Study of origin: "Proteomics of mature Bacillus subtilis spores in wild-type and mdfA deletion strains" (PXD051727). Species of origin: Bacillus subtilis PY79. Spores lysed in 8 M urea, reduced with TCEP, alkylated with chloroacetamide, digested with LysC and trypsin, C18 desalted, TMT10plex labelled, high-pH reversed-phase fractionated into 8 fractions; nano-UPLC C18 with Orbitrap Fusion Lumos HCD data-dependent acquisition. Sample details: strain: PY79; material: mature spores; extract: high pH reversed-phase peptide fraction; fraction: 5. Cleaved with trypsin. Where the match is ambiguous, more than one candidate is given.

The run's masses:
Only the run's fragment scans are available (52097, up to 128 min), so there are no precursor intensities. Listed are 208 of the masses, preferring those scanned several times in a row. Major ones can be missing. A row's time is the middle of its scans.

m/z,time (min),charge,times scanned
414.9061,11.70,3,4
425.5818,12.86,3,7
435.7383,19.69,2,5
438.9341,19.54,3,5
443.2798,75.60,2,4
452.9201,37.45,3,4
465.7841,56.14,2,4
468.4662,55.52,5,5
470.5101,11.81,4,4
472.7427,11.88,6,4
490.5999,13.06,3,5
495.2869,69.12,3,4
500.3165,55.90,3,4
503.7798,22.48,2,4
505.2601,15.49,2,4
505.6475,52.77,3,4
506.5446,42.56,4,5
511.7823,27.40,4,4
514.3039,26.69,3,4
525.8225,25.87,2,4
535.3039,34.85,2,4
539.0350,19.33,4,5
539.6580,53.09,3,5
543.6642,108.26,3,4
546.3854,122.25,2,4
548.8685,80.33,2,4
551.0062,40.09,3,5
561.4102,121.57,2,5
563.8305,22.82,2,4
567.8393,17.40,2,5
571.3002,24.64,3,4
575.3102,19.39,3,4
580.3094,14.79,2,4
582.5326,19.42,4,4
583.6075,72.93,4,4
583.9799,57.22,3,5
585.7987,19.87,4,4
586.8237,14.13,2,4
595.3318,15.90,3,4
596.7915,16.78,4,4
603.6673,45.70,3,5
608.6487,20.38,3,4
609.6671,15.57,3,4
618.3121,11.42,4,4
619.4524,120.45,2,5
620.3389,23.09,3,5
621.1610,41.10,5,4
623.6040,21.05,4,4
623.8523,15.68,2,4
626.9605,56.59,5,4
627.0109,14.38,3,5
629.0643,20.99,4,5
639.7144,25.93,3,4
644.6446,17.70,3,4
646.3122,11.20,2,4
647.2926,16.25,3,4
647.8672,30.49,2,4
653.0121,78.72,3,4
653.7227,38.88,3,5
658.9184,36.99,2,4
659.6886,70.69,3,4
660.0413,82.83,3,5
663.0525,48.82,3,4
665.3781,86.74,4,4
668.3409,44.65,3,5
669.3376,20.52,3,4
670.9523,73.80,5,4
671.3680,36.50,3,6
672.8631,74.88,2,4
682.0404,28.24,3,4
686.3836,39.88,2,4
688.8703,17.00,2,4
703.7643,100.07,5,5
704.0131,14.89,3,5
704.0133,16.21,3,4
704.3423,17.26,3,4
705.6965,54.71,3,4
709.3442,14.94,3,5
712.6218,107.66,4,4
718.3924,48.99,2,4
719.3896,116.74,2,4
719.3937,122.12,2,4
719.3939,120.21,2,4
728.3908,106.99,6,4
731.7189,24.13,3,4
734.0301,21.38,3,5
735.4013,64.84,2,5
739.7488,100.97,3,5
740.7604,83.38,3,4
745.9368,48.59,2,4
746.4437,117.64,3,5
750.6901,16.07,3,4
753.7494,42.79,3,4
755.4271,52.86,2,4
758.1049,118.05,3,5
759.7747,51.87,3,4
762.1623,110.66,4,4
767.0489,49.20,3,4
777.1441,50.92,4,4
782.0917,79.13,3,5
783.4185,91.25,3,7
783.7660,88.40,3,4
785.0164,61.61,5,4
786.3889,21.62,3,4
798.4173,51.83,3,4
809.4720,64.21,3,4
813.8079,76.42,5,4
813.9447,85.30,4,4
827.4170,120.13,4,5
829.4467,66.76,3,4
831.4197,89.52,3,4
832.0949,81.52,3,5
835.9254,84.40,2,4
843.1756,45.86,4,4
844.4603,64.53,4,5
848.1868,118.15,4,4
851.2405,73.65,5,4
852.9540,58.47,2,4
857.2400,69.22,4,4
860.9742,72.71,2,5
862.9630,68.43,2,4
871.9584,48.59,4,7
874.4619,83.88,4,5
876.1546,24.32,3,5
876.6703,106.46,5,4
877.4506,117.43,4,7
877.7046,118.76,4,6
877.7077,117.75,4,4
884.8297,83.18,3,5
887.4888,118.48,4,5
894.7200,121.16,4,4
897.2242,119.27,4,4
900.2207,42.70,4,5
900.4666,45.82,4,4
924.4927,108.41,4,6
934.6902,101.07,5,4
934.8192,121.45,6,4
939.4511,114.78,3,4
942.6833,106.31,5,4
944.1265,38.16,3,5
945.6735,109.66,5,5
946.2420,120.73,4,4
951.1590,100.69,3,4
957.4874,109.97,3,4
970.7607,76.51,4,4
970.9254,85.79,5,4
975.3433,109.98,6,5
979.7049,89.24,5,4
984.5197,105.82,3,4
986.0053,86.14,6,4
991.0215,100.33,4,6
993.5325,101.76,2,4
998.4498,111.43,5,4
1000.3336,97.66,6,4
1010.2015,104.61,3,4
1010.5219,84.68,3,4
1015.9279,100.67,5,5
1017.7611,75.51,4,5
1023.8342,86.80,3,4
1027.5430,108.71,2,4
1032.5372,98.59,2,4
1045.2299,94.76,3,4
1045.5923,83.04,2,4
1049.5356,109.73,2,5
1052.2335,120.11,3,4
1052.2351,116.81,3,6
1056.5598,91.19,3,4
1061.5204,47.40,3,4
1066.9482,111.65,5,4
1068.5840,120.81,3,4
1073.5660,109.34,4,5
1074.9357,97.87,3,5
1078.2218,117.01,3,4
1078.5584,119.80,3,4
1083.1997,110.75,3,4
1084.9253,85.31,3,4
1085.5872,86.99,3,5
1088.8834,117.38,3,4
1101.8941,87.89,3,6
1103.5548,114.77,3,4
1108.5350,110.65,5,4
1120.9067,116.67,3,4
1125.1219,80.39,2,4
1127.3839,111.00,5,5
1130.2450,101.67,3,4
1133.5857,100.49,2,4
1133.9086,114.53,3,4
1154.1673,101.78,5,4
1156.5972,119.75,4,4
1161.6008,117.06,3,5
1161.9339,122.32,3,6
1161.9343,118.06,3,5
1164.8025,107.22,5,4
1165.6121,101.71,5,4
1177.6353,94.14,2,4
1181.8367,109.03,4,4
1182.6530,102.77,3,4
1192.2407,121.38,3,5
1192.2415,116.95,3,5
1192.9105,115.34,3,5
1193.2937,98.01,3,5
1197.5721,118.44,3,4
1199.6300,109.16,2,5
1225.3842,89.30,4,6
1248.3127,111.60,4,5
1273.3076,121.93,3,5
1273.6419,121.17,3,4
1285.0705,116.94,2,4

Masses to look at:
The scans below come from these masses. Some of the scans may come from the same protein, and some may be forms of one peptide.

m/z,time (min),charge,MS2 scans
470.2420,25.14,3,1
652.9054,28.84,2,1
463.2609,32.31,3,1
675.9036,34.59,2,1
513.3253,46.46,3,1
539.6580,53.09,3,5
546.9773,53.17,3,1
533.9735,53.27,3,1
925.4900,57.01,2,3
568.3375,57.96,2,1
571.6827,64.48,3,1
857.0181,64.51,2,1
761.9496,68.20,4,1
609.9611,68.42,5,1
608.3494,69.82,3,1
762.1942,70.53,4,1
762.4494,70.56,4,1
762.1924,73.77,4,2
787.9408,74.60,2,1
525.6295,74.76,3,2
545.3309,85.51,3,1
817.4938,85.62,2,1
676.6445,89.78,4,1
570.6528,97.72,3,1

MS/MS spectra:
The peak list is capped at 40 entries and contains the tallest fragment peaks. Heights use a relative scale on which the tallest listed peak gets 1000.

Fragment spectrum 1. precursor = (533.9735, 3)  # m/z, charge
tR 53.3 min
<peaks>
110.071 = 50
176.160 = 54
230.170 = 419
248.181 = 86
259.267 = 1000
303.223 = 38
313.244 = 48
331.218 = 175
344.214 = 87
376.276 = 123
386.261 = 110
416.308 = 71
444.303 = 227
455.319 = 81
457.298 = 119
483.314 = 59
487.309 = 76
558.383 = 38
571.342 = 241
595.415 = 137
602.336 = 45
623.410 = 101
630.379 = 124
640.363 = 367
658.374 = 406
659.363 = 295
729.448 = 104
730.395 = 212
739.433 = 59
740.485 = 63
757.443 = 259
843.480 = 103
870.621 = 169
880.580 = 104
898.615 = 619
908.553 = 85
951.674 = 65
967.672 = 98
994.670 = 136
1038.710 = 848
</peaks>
Peptide matches:
#1 (tmt)-NLNSVLAGN(-nh3)EK(tmt) (confidence 0.75)
Protein: Arginase (rocF, P39138), if the peptide is right
Matched peaks: whole tag 230.170; b1 344.214; y1 376.276; b2 457.298; y2-H2O 487.309; b3 571.342; y3 602.336; a4 630.379; b4-H2O 640.363; b4 658.374; y4 659.363; a5 729.448; y5 730.395; b5-H2O 739.433; b5 757.443; y6 843.480

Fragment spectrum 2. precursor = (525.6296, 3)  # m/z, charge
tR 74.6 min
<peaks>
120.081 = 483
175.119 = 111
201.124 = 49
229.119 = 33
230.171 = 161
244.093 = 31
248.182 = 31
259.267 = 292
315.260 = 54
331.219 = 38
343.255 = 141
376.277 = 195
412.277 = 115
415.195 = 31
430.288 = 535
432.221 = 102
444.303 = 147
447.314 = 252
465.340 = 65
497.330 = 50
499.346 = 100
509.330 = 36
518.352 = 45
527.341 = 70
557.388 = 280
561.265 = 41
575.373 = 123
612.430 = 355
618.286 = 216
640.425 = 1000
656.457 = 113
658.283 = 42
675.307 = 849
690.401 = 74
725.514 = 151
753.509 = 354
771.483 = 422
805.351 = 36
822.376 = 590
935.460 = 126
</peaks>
Peptide matches:
#1 (tmt)-LSPLLFGGEQER (confidence 0.99)
Protein: Putative cysteine desulfurase IscS 1 (iscS1, O34599)
Matched peaks: imm(F) 120.081; y1 175.119; whole tag 230.171; internal-GGE 244.093; a1 315.260; b1 343.255; b2-H2O 412.277; y3-NH3 415.195; b2 430.288; y3 432.221; a3 499.346; b3-H2O 509.330; b3 527.341; y4 561.265; a4 612.430; y5 618.286; b4 640.425; y6-NH3 658.283; y6 675.307; a5 725.514; b5 753.509; y7-NH3 805.351; y7 822.376; y8 935.460
Probable co-eluting peptide: (tmt)-TLLVDLDGAAK(tmt) [z=3] - y1 376.277; b2 444.303; y2 447.314; y3 518.352; b3 557.388; y4 575.373; b4 656.457; y5 690.401; b5 771.483

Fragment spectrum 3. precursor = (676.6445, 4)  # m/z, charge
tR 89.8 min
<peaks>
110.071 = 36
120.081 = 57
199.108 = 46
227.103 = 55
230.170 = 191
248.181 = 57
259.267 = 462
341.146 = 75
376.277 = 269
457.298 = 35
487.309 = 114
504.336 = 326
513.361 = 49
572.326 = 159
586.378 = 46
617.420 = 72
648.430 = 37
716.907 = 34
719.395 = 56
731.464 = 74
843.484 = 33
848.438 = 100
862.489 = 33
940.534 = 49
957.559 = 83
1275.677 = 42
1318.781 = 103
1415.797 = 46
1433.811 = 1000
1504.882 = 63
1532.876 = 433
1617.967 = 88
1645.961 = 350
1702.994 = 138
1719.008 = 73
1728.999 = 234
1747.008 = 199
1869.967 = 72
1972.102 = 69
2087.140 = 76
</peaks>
Peptide matches:
#1 (tmt)-NLDFELK(tmt)DVLTPENIQK(tmt) (confidence 0.99)
Protein: GTP pyrophosphokinase (relA, O54408)
Matched peaks: imm(F) 120.081; internal-TP 199.108; internal-PE 227.103; whole tag 230.170; internal-PEN 341.146; y1 376.277; b2 457.298; y2-NH3 487.309; y2 504.336; b3 572.326; internal-LK(tmt)D 586.378; y3 617.420; b4 719.395; y4 731.464; y5-NH3 843.484; b5 848.438; y6-NH3 940.534; y6 957.559; b7 1318.781; b8-H2O 1415.797; b8 1433.811; a9 1504.882; b9 1532.876; a10 1617.967; b10 1645.961; a11 1719.008; b11-H2O 1728.999; b11 1747.008; b14 2087.140

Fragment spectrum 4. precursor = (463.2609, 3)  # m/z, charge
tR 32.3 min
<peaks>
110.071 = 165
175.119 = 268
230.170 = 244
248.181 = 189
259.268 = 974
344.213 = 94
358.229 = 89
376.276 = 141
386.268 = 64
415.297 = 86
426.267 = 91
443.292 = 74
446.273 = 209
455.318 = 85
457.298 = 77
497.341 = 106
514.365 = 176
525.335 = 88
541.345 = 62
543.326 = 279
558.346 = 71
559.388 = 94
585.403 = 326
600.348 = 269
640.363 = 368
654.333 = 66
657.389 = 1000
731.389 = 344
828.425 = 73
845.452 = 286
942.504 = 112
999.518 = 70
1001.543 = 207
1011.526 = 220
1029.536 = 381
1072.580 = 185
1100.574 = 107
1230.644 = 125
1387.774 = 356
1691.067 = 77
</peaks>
Peptide matches:
#1 (tmt)-RGVDMGPSAIR (confidence 0.99)
Protein: Arginase (rocF, P39138)
Matched peaks: y1 175.119; whole tag 230.170; b1 386.268; a2 415.297; b2-NH3 426.267; b2 443.292; y4 446.273; a3 514.365; b3-NH3 525.335; y5 543.326; y6 600.348; b4-NH3 640.363; b4 657.389; y7 731.389; b6-NH3 828.425; b6 845.452; b7 942.504; a8 1001.543; b8-H2O 1011.526; b8 1029.536; a9 1072.580; b9 1100.574; prec 1387.774

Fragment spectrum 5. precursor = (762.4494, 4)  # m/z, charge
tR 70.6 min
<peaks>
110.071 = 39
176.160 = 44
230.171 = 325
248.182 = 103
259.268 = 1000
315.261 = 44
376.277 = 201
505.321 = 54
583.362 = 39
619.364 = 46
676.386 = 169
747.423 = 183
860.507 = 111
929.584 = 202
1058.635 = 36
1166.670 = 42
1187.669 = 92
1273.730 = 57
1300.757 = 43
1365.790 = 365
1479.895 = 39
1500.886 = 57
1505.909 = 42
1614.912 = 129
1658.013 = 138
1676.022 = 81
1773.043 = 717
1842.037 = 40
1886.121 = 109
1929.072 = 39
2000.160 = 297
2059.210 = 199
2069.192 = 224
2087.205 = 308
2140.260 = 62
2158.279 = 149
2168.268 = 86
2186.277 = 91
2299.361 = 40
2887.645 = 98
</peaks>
Peptide matches:
#1 (tmt)-IK(tmt)NDEELK(tmt)N(deam)LNSVLAGNEK(tmt) via the M+1 peak (confidence 0.85)
Protein: Arginase (rocF, P39138)
Matched peaks: whole tag 230.171; a1 315.261; y1 376.277; y2 505.321; y3 619.364; y4 676.386; y5 747.423; y6 860.507; b4 929.584; b5 1058.635; b6 1187.669; y10 1273.730; b7 1300.757; b8 1658.013; b9 1773.043; b10 1886.121; b11 2000.160; a12 2059.210; b12-H2O 2069.192; b12 2087.205; a13 2158.279; b13-H2O 2168.268; b13 2186.277; b14 2299.361

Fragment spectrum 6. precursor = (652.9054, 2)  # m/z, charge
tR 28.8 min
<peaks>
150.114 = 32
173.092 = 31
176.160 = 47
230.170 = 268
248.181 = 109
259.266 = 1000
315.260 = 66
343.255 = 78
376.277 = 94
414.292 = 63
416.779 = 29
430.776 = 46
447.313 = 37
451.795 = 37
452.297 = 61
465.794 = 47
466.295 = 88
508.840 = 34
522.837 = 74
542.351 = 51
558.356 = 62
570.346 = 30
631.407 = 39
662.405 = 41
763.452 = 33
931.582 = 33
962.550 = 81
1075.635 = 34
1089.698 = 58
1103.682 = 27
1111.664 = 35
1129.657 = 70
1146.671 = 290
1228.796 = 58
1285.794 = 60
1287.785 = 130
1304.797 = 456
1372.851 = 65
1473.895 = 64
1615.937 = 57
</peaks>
Peptide matches:
#1 (tmt)-LAQTSQAK(tmt) (confidence 0.90)
Protein: GTP pyrophosphokinase (relA, O54408)
Matched peaks: whole tag 230.170; a1 315.260; b1 343.255; y1 376.277; b2 414.292; y2 447.313; b3 542.351; y4 662.405; y5 763.452; y7 962.550; prec 1304.797

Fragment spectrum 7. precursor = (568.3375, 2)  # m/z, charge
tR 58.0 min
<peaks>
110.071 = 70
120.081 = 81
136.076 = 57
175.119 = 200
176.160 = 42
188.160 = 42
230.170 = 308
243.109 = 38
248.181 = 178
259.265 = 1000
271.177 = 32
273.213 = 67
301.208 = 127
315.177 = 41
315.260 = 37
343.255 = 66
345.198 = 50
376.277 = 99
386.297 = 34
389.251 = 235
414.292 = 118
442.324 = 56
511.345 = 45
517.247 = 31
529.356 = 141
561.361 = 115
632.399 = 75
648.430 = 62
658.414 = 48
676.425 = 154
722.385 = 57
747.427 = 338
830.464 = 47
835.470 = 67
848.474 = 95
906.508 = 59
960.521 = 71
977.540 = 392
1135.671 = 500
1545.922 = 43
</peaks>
Peptide matches:
#1 (tmt)-AIFADTLR (confidence 0.99)
Protein: Putative cysteine desulfurase IscS 1 (iscS1, O34599)
Matched peaks: imm(F) 120.081; y1 175.119; whole tag 230.170; y2-NH3 271.177; a1 273.213; b1 301.208; a2 386.297; y3 389.251; b2 414.292; b3 561.361; b4 632.399; y6 722.385; b5 747.427; b6-H2O 830.464; y7 835.470; b6 848.474; prec 1135.671

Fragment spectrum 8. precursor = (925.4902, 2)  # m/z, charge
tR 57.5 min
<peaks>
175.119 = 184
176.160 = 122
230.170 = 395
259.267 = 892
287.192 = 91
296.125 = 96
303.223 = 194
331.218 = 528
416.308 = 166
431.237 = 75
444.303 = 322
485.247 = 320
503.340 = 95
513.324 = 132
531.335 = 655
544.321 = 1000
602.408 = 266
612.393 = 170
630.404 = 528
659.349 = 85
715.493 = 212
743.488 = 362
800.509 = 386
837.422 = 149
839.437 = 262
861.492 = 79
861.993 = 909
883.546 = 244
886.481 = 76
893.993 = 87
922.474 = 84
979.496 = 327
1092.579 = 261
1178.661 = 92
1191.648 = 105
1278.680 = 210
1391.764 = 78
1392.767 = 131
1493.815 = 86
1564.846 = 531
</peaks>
Peptide matches:
#1 (tmt)-TISVIGM(ox)PM(ox)DLGQAR (confidence 0.99)
Protein: Arginase (rocF, P39138)
Matched peaks: y1 175.119; whole tag 230.170; a1 303.223; b1 331.218; a2 416.308; y4 431.237; b2 444.303; a3 503.340; b3-H2O 513.324; b3 531.335; y5 544.321; a4 602.408; b4-H2O 612.393; b4 630.404; y6 659.349; a5 715.493; b5 743.488; b6 800.509; y8-CH4SO 839.437; b7-CH4SO 883.546

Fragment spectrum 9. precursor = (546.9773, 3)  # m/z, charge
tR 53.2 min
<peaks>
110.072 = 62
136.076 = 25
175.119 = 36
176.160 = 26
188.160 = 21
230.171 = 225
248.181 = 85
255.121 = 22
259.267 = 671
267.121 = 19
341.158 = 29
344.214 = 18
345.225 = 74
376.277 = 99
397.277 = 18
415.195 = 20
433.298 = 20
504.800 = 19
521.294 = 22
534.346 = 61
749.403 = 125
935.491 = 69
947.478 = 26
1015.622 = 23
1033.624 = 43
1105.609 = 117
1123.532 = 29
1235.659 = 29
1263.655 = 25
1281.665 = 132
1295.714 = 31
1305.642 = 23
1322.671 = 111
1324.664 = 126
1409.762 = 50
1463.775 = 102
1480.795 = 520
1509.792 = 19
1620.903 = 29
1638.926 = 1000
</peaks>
Peptide matches: unassigned

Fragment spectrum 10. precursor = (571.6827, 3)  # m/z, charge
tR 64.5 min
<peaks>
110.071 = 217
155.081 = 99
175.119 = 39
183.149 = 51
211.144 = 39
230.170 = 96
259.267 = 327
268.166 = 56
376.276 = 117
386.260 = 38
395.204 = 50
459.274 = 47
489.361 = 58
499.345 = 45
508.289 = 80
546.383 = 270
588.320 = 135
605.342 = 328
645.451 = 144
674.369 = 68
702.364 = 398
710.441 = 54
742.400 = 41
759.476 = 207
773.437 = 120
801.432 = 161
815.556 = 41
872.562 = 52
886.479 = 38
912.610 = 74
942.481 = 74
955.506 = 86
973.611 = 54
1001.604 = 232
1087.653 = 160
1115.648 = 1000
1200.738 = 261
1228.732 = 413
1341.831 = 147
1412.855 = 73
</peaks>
Peptide matches:
#1 (tmt)-AGTENVPGIVGLK(tmt) (confidence 0.99)
Protein: Putative cysteine desulfurase IscS 1 (iscS1, O34599)
Matched peaks: whole tag 230.170; internal-PGI 268.166; y1 376.276; b3 459.274; y2 489.361; y3 546.383; b4 588.320; y4 645.451; a5 674.369; b5 702.364; a6 773.437; b6 801.432; y6 815.556; y7 912.610; b8 955.506
Probable co-eluting peptide: (tmt)-GK(tmt)DLENIIAEHPLYGR [z=4] - y1 175.119; y3 395.204; y4 508.289; y5 605.342; y6 742.400; b3 759.476; b4 872.562; y8 942.481; b5 1001.604; b6 1115.648; b7 1228.732; b9 1412.855

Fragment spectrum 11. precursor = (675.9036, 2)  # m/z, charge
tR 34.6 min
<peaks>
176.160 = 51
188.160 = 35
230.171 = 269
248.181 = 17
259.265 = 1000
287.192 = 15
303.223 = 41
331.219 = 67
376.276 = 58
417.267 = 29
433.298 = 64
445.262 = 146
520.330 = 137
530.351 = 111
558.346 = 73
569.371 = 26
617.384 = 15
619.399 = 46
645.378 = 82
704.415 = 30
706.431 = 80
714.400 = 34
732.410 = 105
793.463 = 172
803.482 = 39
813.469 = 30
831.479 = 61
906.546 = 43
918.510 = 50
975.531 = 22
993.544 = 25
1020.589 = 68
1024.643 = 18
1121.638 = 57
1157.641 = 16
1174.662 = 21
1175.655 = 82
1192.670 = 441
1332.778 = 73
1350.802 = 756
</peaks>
Peptide matches:
#1 (tmt)-TNISSVSGK(tmt) (confidence 0.99)
Protein: GTP pyrophosphokinase (relA, O54408)
Matched peaks: whole tag 230.171; a1 303.223; b1 331.219; y1 376.276; a2 417.267; y2 433.298; b2 445.262; y3 520.330; a3 530.351; b3 558.346; a4 617.384; y4 619.399; b4 645.378; a5 704.415; y5 706.431; b5-H2O 714.400; b5 732.410; y6 793.463; a6 803.482; b6-H2O 813.469; b6 831.479; y7 906.546; b7 918.510; b8 975.531; y8 1020.589; prec 1350.802

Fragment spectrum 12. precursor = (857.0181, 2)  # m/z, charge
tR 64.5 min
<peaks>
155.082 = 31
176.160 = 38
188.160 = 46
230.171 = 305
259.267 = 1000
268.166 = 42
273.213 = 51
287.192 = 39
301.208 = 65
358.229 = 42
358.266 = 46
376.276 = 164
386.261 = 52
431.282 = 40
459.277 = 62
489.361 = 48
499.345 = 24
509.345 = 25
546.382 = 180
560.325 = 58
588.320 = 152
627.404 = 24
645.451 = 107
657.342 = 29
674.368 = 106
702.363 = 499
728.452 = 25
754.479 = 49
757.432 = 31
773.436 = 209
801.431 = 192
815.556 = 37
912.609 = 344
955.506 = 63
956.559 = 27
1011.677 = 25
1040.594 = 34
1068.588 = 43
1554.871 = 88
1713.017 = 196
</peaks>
The same neutral mass as scan 10, in a different charge state and at about the same time. The peaks in common include scan 10's b6, b8, y1, y2, y3, y4, y6 and y7.
Peptide matches:
#1 (tmt)-AGTENVPGIVGLK(tmt) (confidence 0.99)
Protein: Putative cysteine desulfurase IscS 1 (iscS1, O34599)
Matched peaks: internal-PG 155.082; whole tag 230.171; internal-PGI 268.166; a1 273.213; b1 301.208; b2 358.229; y1-H2O 358.266; y1 376.276; a3 431.282; b3 459.277; y2 489.361; y3 546.382; a4 560.325; b4 588.320; y4 645.451; a5 674.368; b5 702.363; a6 773.436; b6 801.431; y6 815.556; y7 912.609; b8 955.506; y8 1011.677; a9 1040.594; b9 1068.588

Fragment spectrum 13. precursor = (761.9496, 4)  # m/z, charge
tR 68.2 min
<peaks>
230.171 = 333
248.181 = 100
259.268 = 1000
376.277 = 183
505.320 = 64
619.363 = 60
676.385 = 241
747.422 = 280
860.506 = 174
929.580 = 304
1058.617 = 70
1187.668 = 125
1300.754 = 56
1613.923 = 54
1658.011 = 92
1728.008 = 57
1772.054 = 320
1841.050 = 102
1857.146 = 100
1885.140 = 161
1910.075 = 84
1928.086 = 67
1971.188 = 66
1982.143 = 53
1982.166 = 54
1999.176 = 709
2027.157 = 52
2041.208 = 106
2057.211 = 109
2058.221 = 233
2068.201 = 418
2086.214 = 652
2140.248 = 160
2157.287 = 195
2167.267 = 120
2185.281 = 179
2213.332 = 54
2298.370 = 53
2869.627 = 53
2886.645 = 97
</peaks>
Peptide matches:
#1 (tmt)-IK(tmt)NDEELK(tmt)NLNSVLAGNEK(tmt) (confidence 0.99)
Protein: Arginase (rocF, P39138)
Matched peaks: whole tag 230.171; y1 376.277; y2 505.320; y3 619.363; y4 676.385; y5 747.422; y6 860.506; b4 929.580; b5 1058.617; b6 1187.668; b7 1300.754; b8 1658.011; y12-NH3 1728.008; b9 1772.054; a10 1857.146; b10 1885.140; a11 1971.188; b11-NH3 1982.143; b11 1999.176; a12 2058.221; b12-H2O 2068.201; b12 2086.214; a13 2157.287; b13-H2O 2167.267; b13 2185.281; b14 2298.370

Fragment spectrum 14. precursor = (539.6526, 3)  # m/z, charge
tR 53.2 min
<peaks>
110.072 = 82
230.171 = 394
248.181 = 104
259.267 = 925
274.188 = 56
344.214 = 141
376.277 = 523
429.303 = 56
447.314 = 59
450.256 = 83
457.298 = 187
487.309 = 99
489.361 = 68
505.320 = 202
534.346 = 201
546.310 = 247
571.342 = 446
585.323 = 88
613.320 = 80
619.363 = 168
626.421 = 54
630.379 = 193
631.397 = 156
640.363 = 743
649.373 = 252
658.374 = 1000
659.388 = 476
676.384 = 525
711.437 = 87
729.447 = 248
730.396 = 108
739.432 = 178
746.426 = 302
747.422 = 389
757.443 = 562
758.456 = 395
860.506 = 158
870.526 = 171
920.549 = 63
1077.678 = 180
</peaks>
Relative to scan 13, this peptide measures about 1427.83 Da lighter. The peaks in common include scan 13's y1, y2, y3, y4, y5 and y6. Moved by the same mass: scan 13's b9 to 344.214 (b1 here), b10 to 457.298 (b2 here), b11 to 571.342 (b3 here), b12 to 658.374 (b4 here), b13 to 757.443 (b5 here).
Peptide matches:
#1 (tmt)-NLNSVLAGNEK(tmt) (confidence 0.99)
Protein: Arginase (rocF, P39138)
Matched peaks: whole tag 230.171; b1 344.214; y1 376.277; a2 429.303; b2 457.298; y2-H2O 487.309; y2 505.320; b3 571.342; y3 619.363; a4 630.379; b4-H2O 640.363; b4 658.374; y4 676.384; a5 729.447; y5-NH3 730.396; b5-H2O 739.432; y5 747.422; b5 757.443; y6 860.506; b6 870.526
Probable co-eluting peptide: (tmt)-TASGIVLPDSAK(tmt) [z=3] - y2 447.314; y3 534.346; b4 546.310; y4 649.373; y5 746.426

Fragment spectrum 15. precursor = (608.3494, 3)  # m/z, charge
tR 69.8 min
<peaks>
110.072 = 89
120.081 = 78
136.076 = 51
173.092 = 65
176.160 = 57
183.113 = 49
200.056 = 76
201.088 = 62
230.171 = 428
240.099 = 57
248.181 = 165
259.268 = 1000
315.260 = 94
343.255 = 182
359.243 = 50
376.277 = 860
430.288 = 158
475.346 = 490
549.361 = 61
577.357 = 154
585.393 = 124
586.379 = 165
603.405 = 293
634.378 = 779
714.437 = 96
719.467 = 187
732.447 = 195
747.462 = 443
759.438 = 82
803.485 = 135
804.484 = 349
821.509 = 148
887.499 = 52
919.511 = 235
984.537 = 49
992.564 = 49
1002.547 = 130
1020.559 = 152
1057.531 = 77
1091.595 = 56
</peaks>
Peptide matches:
#1 (tmt)-ISFGLGN(deam)TAEQVK(tmt) (confidence 0.99)
Protein: Putative cysteine desulfurase IscS 1 (iscS1, O34599)
Matched peaks: imm(F) 120.081; internal-TA 173.092; internal-AE 201.088; whole tag 230.171; a1 315.260; b1 343.255; y1 376.277; b2 430.288; y2 475.346; a3 549.361; b3 577.357; y3-H2O 585.393; y3-NH3 586.379; y3 603.405; b4 634.378; y4-H2O 714.437; a5 719.467; y4 732.447; b5 747.462; y5 803.485; b6 804.484; y6-NH3 887.499; b7 919.511; a8 992.564; b8-H2O 1002.547; b8 1020.559; b9 1091.595

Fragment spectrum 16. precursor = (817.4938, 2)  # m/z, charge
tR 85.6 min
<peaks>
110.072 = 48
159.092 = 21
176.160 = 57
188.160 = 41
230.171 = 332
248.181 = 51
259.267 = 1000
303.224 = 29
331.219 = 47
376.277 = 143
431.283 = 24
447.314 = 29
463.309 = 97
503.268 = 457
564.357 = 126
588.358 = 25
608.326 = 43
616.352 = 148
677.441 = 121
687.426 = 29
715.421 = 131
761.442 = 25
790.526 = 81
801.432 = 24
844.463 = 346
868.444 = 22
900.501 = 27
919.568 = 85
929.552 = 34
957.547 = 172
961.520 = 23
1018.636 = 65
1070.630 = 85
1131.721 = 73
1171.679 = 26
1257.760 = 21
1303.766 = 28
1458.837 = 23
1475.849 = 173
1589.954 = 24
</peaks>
Peptide matches:
#1 (tmt)-TGDIVEILTSK(tmt) (confidence 0.99)
Protein: GTP pyrophosphokinase (relA, O54408)
Matched peaks: whole tag 230.171; a1 303.224; b1 331.219; y1 376.277; y2 463.309; b3 503.268; y3 564.357; a4 588.358; b4 616.352; y4 677.441; a5 687.426; b5 715.421; y5 790.526; b6 844.463; y6 919.568; a7 929.552; b7 957.547; y7 1018.636; b8 1070.630; y8 1131.721; b9 1171.679; y10 1303.766

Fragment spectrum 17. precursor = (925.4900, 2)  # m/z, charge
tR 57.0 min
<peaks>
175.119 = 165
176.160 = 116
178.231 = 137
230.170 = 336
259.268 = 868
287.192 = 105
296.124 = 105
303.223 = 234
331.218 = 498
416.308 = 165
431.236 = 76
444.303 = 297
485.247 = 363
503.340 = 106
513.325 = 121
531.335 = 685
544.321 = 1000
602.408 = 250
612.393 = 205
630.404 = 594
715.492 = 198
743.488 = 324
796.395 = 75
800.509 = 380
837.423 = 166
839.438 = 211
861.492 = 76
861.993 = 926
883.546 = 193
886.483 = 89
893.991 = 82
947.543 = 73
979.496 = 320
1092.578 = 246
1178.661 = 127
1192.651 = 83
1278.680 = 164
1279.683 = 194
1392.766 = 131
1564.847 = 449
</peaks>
The same precursor as scan 8. The peaks in common include scan 8's b2, b3, b4, b5, b6, y1, y4 and y5.
Peptide matches:
#1 (tmt)-TISVIGM(ox)PM(ox)DLGQAR (confidence 0.99)
Protein: Arginase (rocF, P39138)
Matched peaks: y1 175.119; whole tag 230.170; a1 303.223; b1 331.218; a2 416.308; y4 431.236; b2 444.303; a3 503.340; b3-H2O 513.325; b3 531.335; y5 544.321; a4 602.408; b4-H2O 612.393; b4 630.404; a5 715.492; b5 743.488; b6 800.509; y8-CH4SO 839.438; b7-CH4SO 883.546; b7 947.543

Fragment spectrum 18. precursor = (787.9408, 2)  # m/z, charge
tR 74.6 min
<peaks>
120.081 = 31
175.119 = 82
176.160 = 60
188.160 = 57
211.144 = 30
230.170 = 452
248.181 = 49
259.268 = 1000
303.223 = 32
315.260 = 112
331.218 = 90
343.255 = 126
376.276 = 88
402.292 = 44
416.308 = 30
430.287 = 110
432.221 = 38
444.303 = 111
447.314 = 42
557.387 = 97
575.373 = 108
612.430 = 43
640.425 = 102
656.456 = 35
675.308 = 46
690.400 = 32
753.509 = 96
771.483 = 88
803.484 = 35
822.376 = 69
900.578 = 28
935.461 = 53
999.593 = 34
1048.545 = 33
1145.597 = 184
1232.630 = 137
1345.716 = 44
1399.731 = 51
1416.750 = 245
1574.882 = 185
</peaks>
Same neutral mass as scan 2, at another charge and at about the same time. Recurring here: that scan's b2, b4, b5, y1, y3, y6, y7 and y8.
Peptide matches:
#1 (tmt)-LSPLLFGGEQER (confidence 0.99)
Protein: Putative cysteine desulfurase IscS 1 (iscS1, O34599)
Matched peaks: imm(F) 120.081; y1 175.119; whole tag 230.170; a1 315.260; b1 343.255; a2 402.292; b2 430.287; y3 432.221; a4 612.430; b4 640.425; y6 675.308; b5 753.509; y7 822.376; b6 900.578; y8 935.461; y9 1048.545; y10 1145.597; y11 1232.630; prec 1574.882
Probable co-eluting peptide: (tmt)-TLLVDLDGAAK(tmt) [z=2] - y1 376.276; b2 444.303; y2 447.314; b3 557.387; y4 575.373; b4 656.456; y5 690.400; b5 771.483; y6 803.484; b7 999.593

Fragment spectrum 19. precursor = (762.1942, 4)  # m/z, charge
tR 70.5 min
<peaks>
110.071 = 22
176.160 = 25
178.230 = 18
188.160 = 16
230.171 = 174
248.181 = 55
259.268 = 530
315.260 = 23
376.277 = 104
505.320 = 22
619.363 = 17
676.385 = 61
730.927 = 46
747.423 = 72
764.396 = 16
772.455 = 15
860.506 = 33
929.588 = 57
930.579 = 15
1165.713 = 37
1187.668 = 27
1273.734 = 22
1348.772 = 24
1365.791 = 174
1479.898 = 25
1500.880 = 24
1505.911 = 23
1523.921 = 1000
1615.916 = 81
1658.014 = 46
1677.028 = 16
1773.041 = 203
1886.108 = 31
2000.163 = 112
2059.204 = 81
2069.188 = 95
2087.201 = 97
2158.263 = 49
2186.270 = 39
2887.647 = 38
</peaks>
Compared with scan 13, the neutral mass is about 0.98 Da heavier. The peaks in common include that scan's b6, b8, y1, y2, y3, y4, y5 and y6. Moved by the same mass: that scan's b9 to 1773.041, b11 to 2000.163, b12 to 2087.201, b13 to 2186.270.
Peptide matches:
#1 (tmt)-IK(tmt)NDEELK(tmt)N(deam)LNSVLAGNEK(tmt) (confidence 0.98)
Protein: Arginase (rocF, P39138)
Matched peaks: whole tag 230.171; a1 315.260; y1 376.277; y2 505.320; y3 619.363; y4 676.385; y5 747.423; y6 860.506; b4 929.588; b6 1187.668; y10 1273.734; b8 1658.014; b9 1773.041; b11 2000.163; a12 2059.204; b12-H2O 2069.188; b12 2087.201; a13 2158.263; b13 2186.270

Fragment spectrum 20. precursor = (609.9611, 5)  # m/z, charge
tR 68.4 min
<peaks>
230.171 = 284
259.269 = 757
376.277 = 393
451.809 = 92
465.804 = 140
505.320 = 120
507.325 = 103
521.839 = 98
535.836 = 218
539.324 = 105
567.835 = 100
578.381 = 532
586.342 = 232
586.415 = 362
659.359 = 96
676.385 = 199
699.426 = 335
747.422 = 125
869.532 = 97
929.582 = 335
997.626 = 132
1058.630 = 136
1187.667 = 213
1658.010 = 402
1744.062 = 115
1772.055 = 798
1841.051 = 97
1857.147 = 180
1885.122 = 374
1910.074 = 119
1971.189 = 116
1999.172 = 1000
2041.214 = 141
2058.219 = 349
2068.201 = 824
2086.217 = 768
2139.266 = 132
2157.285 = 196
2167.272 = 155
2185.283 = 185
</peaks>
Peptide matches:
#1 (tmt)-IK(tmt)NDEELK(tmt)NLNSVLAGNEK(tmt) via the M+1 peak (confidence 0.98)
Protein: Arginase (rocF, P39138)
Matched peaks: whole tag 230.171; y1 376.277; y2 505.320; y4-NH3 659.359; y4 676.385; y5 747.422; b4 929.582; b5 1058.630; b6 1187.667; b8 1658.010; a9 1744.062; b9 1772.055; a10 1857.147; b10 1885.122; a11 1971.189; b11 1999.172; a12 2058.219; b12-H2O 2068.201; b12 2086.217; a13 2157.285; b13-H2O 2167.272; b13 2185.283

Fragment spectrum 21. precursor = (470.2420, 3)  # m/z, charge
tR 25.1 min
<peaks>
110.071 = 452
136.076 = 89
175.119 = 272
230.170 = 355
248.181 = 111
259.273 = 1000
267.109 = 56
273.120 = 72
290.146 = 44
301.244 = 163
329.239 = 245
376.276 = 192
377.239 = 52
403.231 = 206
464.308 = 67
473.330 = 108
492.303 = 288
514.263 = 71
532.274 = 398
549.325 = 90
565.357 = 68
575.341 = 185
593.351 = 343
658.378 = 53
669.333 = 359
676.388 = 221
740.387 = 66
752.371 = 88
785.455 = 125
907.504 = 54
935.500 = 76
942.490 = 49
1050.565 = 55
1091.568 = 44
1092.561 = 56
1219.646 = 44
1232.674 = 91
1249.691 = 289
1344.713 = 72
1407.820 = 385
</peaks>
Peptide matches:
#1 (tmt)-VYTM(ox)HEIDR (confidence 0.99)
Protein: Arginase (rocF, P39138)
Matched peaks: imm(H) 110.071; imm(Y) 136.076; y1 175.119; whole tag 230.170; internal-HE 267.109; y2-NH3 273.120; y2 290.146; a1 301.244; b1 329.239; y3 403.231; a2 464.308; b2 492.303; y4-H2O 514.263; y4 532.274; a3 565.357; b3-H2O 575.341; b3 593.351; y5 669.333; b4-CH4SO 676.388; b4 740.387; y6-CH4SO 752.371; b6-CH4SO 942.490

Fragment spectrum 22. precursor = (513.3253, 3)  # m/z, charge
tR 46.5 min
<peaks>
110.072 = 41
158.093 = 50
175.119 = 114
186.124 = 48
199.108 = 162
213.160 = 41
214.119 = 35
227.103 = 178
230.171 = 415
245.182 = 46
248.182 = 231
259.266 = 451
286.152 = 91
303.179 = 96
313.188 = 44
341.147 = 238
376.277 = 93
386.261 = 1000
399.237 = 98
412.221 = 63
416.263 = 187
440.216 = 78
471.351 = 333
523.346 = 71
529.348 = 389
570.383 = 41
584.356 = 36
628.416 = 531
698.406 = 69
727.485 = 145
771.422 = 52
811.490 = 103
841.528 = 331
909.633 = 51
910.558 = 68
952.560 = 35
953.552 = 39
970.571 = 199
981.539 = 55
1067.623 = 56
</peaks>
Peptide matches:
#1 IK(tmt)PENVVIIGAR (confidence 0.99)
Protein: Arginase (rocF, P39138)
Matched peaks: y1-NH3 158.093; y1 175.119; internal-NV-CO 186.124; internal-PE-CO 199.108; internal-VI 213.160; internal-NV 214.119; internal-PE 227.103; whole tag 230.171; y3-NH3 286.152; y3 303.179; internal-NVV 313.188; internal-PEN 341.147; y4-NH3 399.237; y4 416.263; internal-PENV 440.216; b2 471.351; y5 529.348; y6 628.416; internal-K(tmt)PEN 698.406; y7 727.485; b5 811.490; y8 841.528; b6 910.558; y9-H2O 952.560; y9-NH3 953.552; y9 970.571; y10 1067.623

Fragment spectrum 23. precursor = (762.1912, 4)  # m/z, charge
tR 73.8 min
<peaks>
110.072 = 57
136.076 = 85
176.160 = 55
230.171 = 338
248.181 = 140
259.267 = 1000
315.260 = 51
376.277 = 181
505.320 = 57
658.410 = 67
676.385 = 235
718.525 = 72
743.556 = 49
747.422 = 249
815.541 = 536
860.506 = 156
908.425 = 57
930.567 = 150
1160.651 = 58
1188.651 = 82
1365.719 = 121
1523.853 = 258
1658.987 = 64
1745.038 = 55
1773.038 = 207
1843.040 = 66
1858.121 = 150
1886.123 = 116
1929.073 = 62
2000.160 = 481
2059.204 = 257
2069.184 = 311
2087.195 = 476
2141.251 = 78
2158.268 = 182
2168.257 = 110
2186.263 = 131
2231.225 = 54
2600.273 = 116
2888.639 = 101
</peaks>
Same precursor as scan 19, but 3 min later. A modification may sit on another residue here, which would move the fragments between the two sites. The peaks in common include scan 19's b11, b12, b13, y1, y2, y4, y5 and y6.
Peptide matches:
#1 (tmt)-IK(tmt)N(deam)DEELK(tmt)NLNSVLAGNEK(tmt) (confidence 0.99)
Protein: Arginase (rocF, P39138)
Matched peaks: whole tag 230.171; a1 315.260; y1 376.277; y2 505.320; y4 676.385; y5 747.422; b3 815.541; y6 860.506; b4 930.567; y9 1160.651; b6 1188.651; b8 1658.987; y12 1745.038; b9 1773.038; y13 1858.121; b10 1886.123; b11 2000.160; a12 2059.204; b12-H2O 2069.184; b12 2087.195; a13 2158.268; b13-H2O 2168.257; b13 2186.263; y16 2231.225

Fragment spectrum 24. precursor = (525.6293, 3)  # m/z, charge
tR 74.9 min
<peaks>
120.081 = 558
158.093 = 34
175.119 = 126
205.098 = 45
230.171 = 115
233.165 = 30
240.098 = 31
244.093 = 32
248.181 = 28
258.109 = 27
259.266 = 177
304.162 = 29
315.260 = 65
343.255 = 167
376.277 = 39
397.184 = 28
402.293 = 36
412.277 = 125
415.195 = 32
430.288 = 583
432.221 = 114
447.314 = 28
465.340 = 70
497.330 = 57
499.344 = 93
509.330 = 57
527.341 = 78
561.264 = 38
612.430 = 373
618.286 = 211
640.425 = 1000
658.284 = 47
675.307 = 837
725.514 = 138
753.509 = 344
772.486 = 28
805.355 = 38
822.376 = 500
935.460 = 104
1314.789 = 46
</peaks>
Same precursor as scan 2 and at about the same time. Recurring here: that scan's b5, y1, y3, y4, y5, y6, y7 and y8.
Peptide matches:
#1 (tmt)-LSPLLFGGEQER (confidence 0.99)
Protein: Putative cysteine desulfurase IscS 1 (iscS1, O34599)
Matched peaks: imm(F) 120.081; y1-NH3 158.093; y1 175.119; internal-FG 205.098; whole tag 230.171; internal-EQ-H2O 240.098; internal-GGE 244.093; internal-EQ 258.109; y2 304.162; a1 315.260; b1 343.255; a2 402.293; b2-H2O 412.277; y3-NH3 415.195; b2 430.288; y3 432.221; a3 499.344; b3-H2O 509.330; b3 527.341; y4 561.264; a4 612.430; y5 618.286; b4 640.425; y6-NH3 658.284; y6 675.307; a5 725.514; b5 753.509; y7-NH3 805.355; y7 822.376; y8 935.460

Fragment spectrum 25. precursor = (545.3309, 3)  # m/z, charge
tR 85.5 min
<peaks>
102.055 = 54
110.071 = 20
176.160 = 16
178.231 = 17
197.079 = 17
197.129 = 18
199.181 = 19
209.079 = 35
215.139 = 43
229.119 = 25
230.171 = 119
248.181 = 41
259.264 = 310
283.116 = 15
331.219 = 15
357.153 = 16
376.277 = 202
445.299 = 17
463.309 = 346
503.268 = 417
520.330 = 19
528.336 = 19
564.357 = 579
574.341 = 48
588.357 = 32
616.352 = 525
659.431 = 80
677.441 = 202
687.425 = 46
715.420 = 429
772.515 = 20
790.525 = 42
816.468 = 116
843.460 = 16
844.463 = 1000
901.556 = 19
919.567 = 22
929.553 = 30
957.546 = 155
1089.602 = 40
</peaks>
Same neutral mass as scan 16, at another charge and at about the same time. Shared peaks include scan 16's b6, b7, y1, y2, y3, y4, y5 and y6.
Peptide matches:
#1 (tmt)-TGDIVEILTSK(tmt) (confidence 0.99)
Protein: GTP pyrophosphokinase (relA, O54408)
Matched peaks: imm(E) 102.055; internal-LT-H2O 197.129; internal-LT 215.139; internal-DI 229.119; whole tag 230.171; b1 331.219; y1 376.277; y2-H2O 445.299; y2 463.309; b3 503.268; y3 564.357; a4 588.357; b4 616.352; y4-H2O 659.431; y4 677.441; a5 687.425; b5 715.420; y5-H2O 772.515; y5 790.525; a6 816.468; b6 844.463; y6-H2O 901.556; y6 919.567; a7 929.553; b7 957.546

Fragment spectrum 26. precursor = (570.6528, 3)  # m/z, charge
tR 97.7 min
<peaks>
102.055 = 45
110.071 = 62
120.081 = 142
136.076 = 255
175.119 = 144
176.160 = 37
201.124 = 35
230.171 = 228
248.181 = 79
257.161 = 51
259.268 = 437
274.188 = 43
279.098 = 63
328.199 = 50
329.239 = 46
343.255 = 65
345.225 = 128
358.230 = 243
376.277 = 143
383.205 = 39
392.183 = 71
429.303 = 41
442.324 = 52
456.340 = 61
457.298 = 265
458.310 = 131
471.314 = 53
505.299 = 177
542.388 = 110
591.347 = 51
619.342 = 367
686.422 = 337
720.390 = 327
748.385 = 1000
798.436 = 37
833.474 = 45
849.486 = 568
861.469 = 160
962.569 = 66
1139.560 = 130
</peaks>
Peptide matches:
#1 (tmt)-QFNEIYDLLAVR (confidence 0.99)
Protein: GTP pyrophosphokinase (relA, O54408)
Matched peaks: imm(E) 102.055; imm(F) 120.081; imm(Y) 136.076; y1 175.119; whole tag 230.171; y2-NH3 257.161; y2 274.188; internal-YD 279.098; y3-NH3 328.199; y3 345.225; b1 358.230; internal-IYD 392.183; y4 458.310; b2 505.299; a3 591.347; b3 619.342; y6 686.422; a4 720.390; b4 748.385; a5 833.474; y7 849.486; b5 861.469; y8 962.569; b7 1139.560

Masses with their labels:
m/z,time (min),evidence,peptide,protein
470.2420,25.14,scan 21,(tmt)-VYTM(ox)HEIDR,rocF
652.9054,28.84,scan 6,(tmt)-LAQTSQAK(tmt),relA
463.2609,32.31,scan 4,(tmt)-RGVDMGPSAIR,rocF
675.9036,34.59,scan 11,(tmt)-TNISSVSGK(tmt),relA
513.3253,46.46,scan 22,IK(tmt)PENVVIIGAR,rocF
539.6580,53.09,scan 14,(tmt)-NLNSVLAGNEK(tmt),rocF
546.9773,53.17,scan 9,no label,-
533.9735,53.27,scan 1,(tmt)-NLNSVLAGN(-nh3)EK(tmt) (uncertain),"rocF, if the peptide is right"
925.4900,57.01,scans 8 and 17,(tmt)-TISVIGM(ox)PM(ox)DLGQAR,rocF
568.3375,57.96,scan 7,(tmt)-AIFADTLR,iscS1
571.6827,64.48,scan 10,(tmt)-AGTENVPGIVGLK(tmt),iscS1
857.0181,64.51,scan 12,(tmt)-AGTENVPGIVGLK(tmt),iscS1
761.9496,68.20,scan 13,(tmt)-IK(tmt)NDEELK(tmt)NLNSVLAGNEK(tmt),rocF
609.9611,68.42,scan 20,(tmt)-IK(tmt)NDEELK(tmt)NLNSVLAGNEK(tmt) via the M+1 peak,rocF
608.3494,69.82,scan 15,(tmt)-ISFGLGN(deam)TAEQVK(tmt),iscS1
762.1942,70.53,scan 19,(tmt)-IK(tmt)NDEELK(tmt)N(deam)LNSVLAGNEK(tmt),rocF
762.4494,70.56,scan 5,(tmt)-IK(tmt)NDEELK(tmt)N(deam)LNSVLAGNEK(tmt) via the M+1 peak,rocF
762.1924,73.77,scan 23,(tmt)-IK(tmt)N(deam)DEELK(tmt)NLNSVLAGNEK(tmt),rocF
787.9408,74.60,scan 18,(tmt)-LSPLLFGGEQER,iscS1
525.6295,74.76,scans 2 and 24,(tmt)-LSPLLFGGEQER,iscS1
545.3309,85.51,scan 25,(tmt)-TGDIVEILTSK(tmt),relA
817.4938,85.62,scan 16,(tmt)-TGDIVEILTSK(tmt),relA
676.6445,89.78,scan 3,(tmt)-NLDFELK(tmt)DVLTPENIQK(tmt),relA
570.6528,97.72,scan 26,(tmt)-QFNEIYDLLAVR,relA

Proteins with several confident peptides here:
- Scans 2, 7, 10, 12, 15, 18 and 24: 4 peptides of Putative cysteine desulfurase IscS 1 (iscS1, O34599). These scans cover residues 220-231, 235-247, 269-276 and 353-365 of its 379 residues.
- Scans 3, 6, 11, 16, 25 and 26: 5 peptides of GTP pyrophosphokinase (relA, O54408). These scans cover residues 258-269, 445-455, 467-474, 503-519 and 684-692 of its 734 residues.
- Scans 4, 5, 8, 13, 14, 17, 19, 20, 21, 22 and 23: 6 peptides of Arginase (rocF, P39138). These scans cover residues 4-29, 57-75, 162-173 and 190-198 of its 296 residues. Scan 1 may belong here too.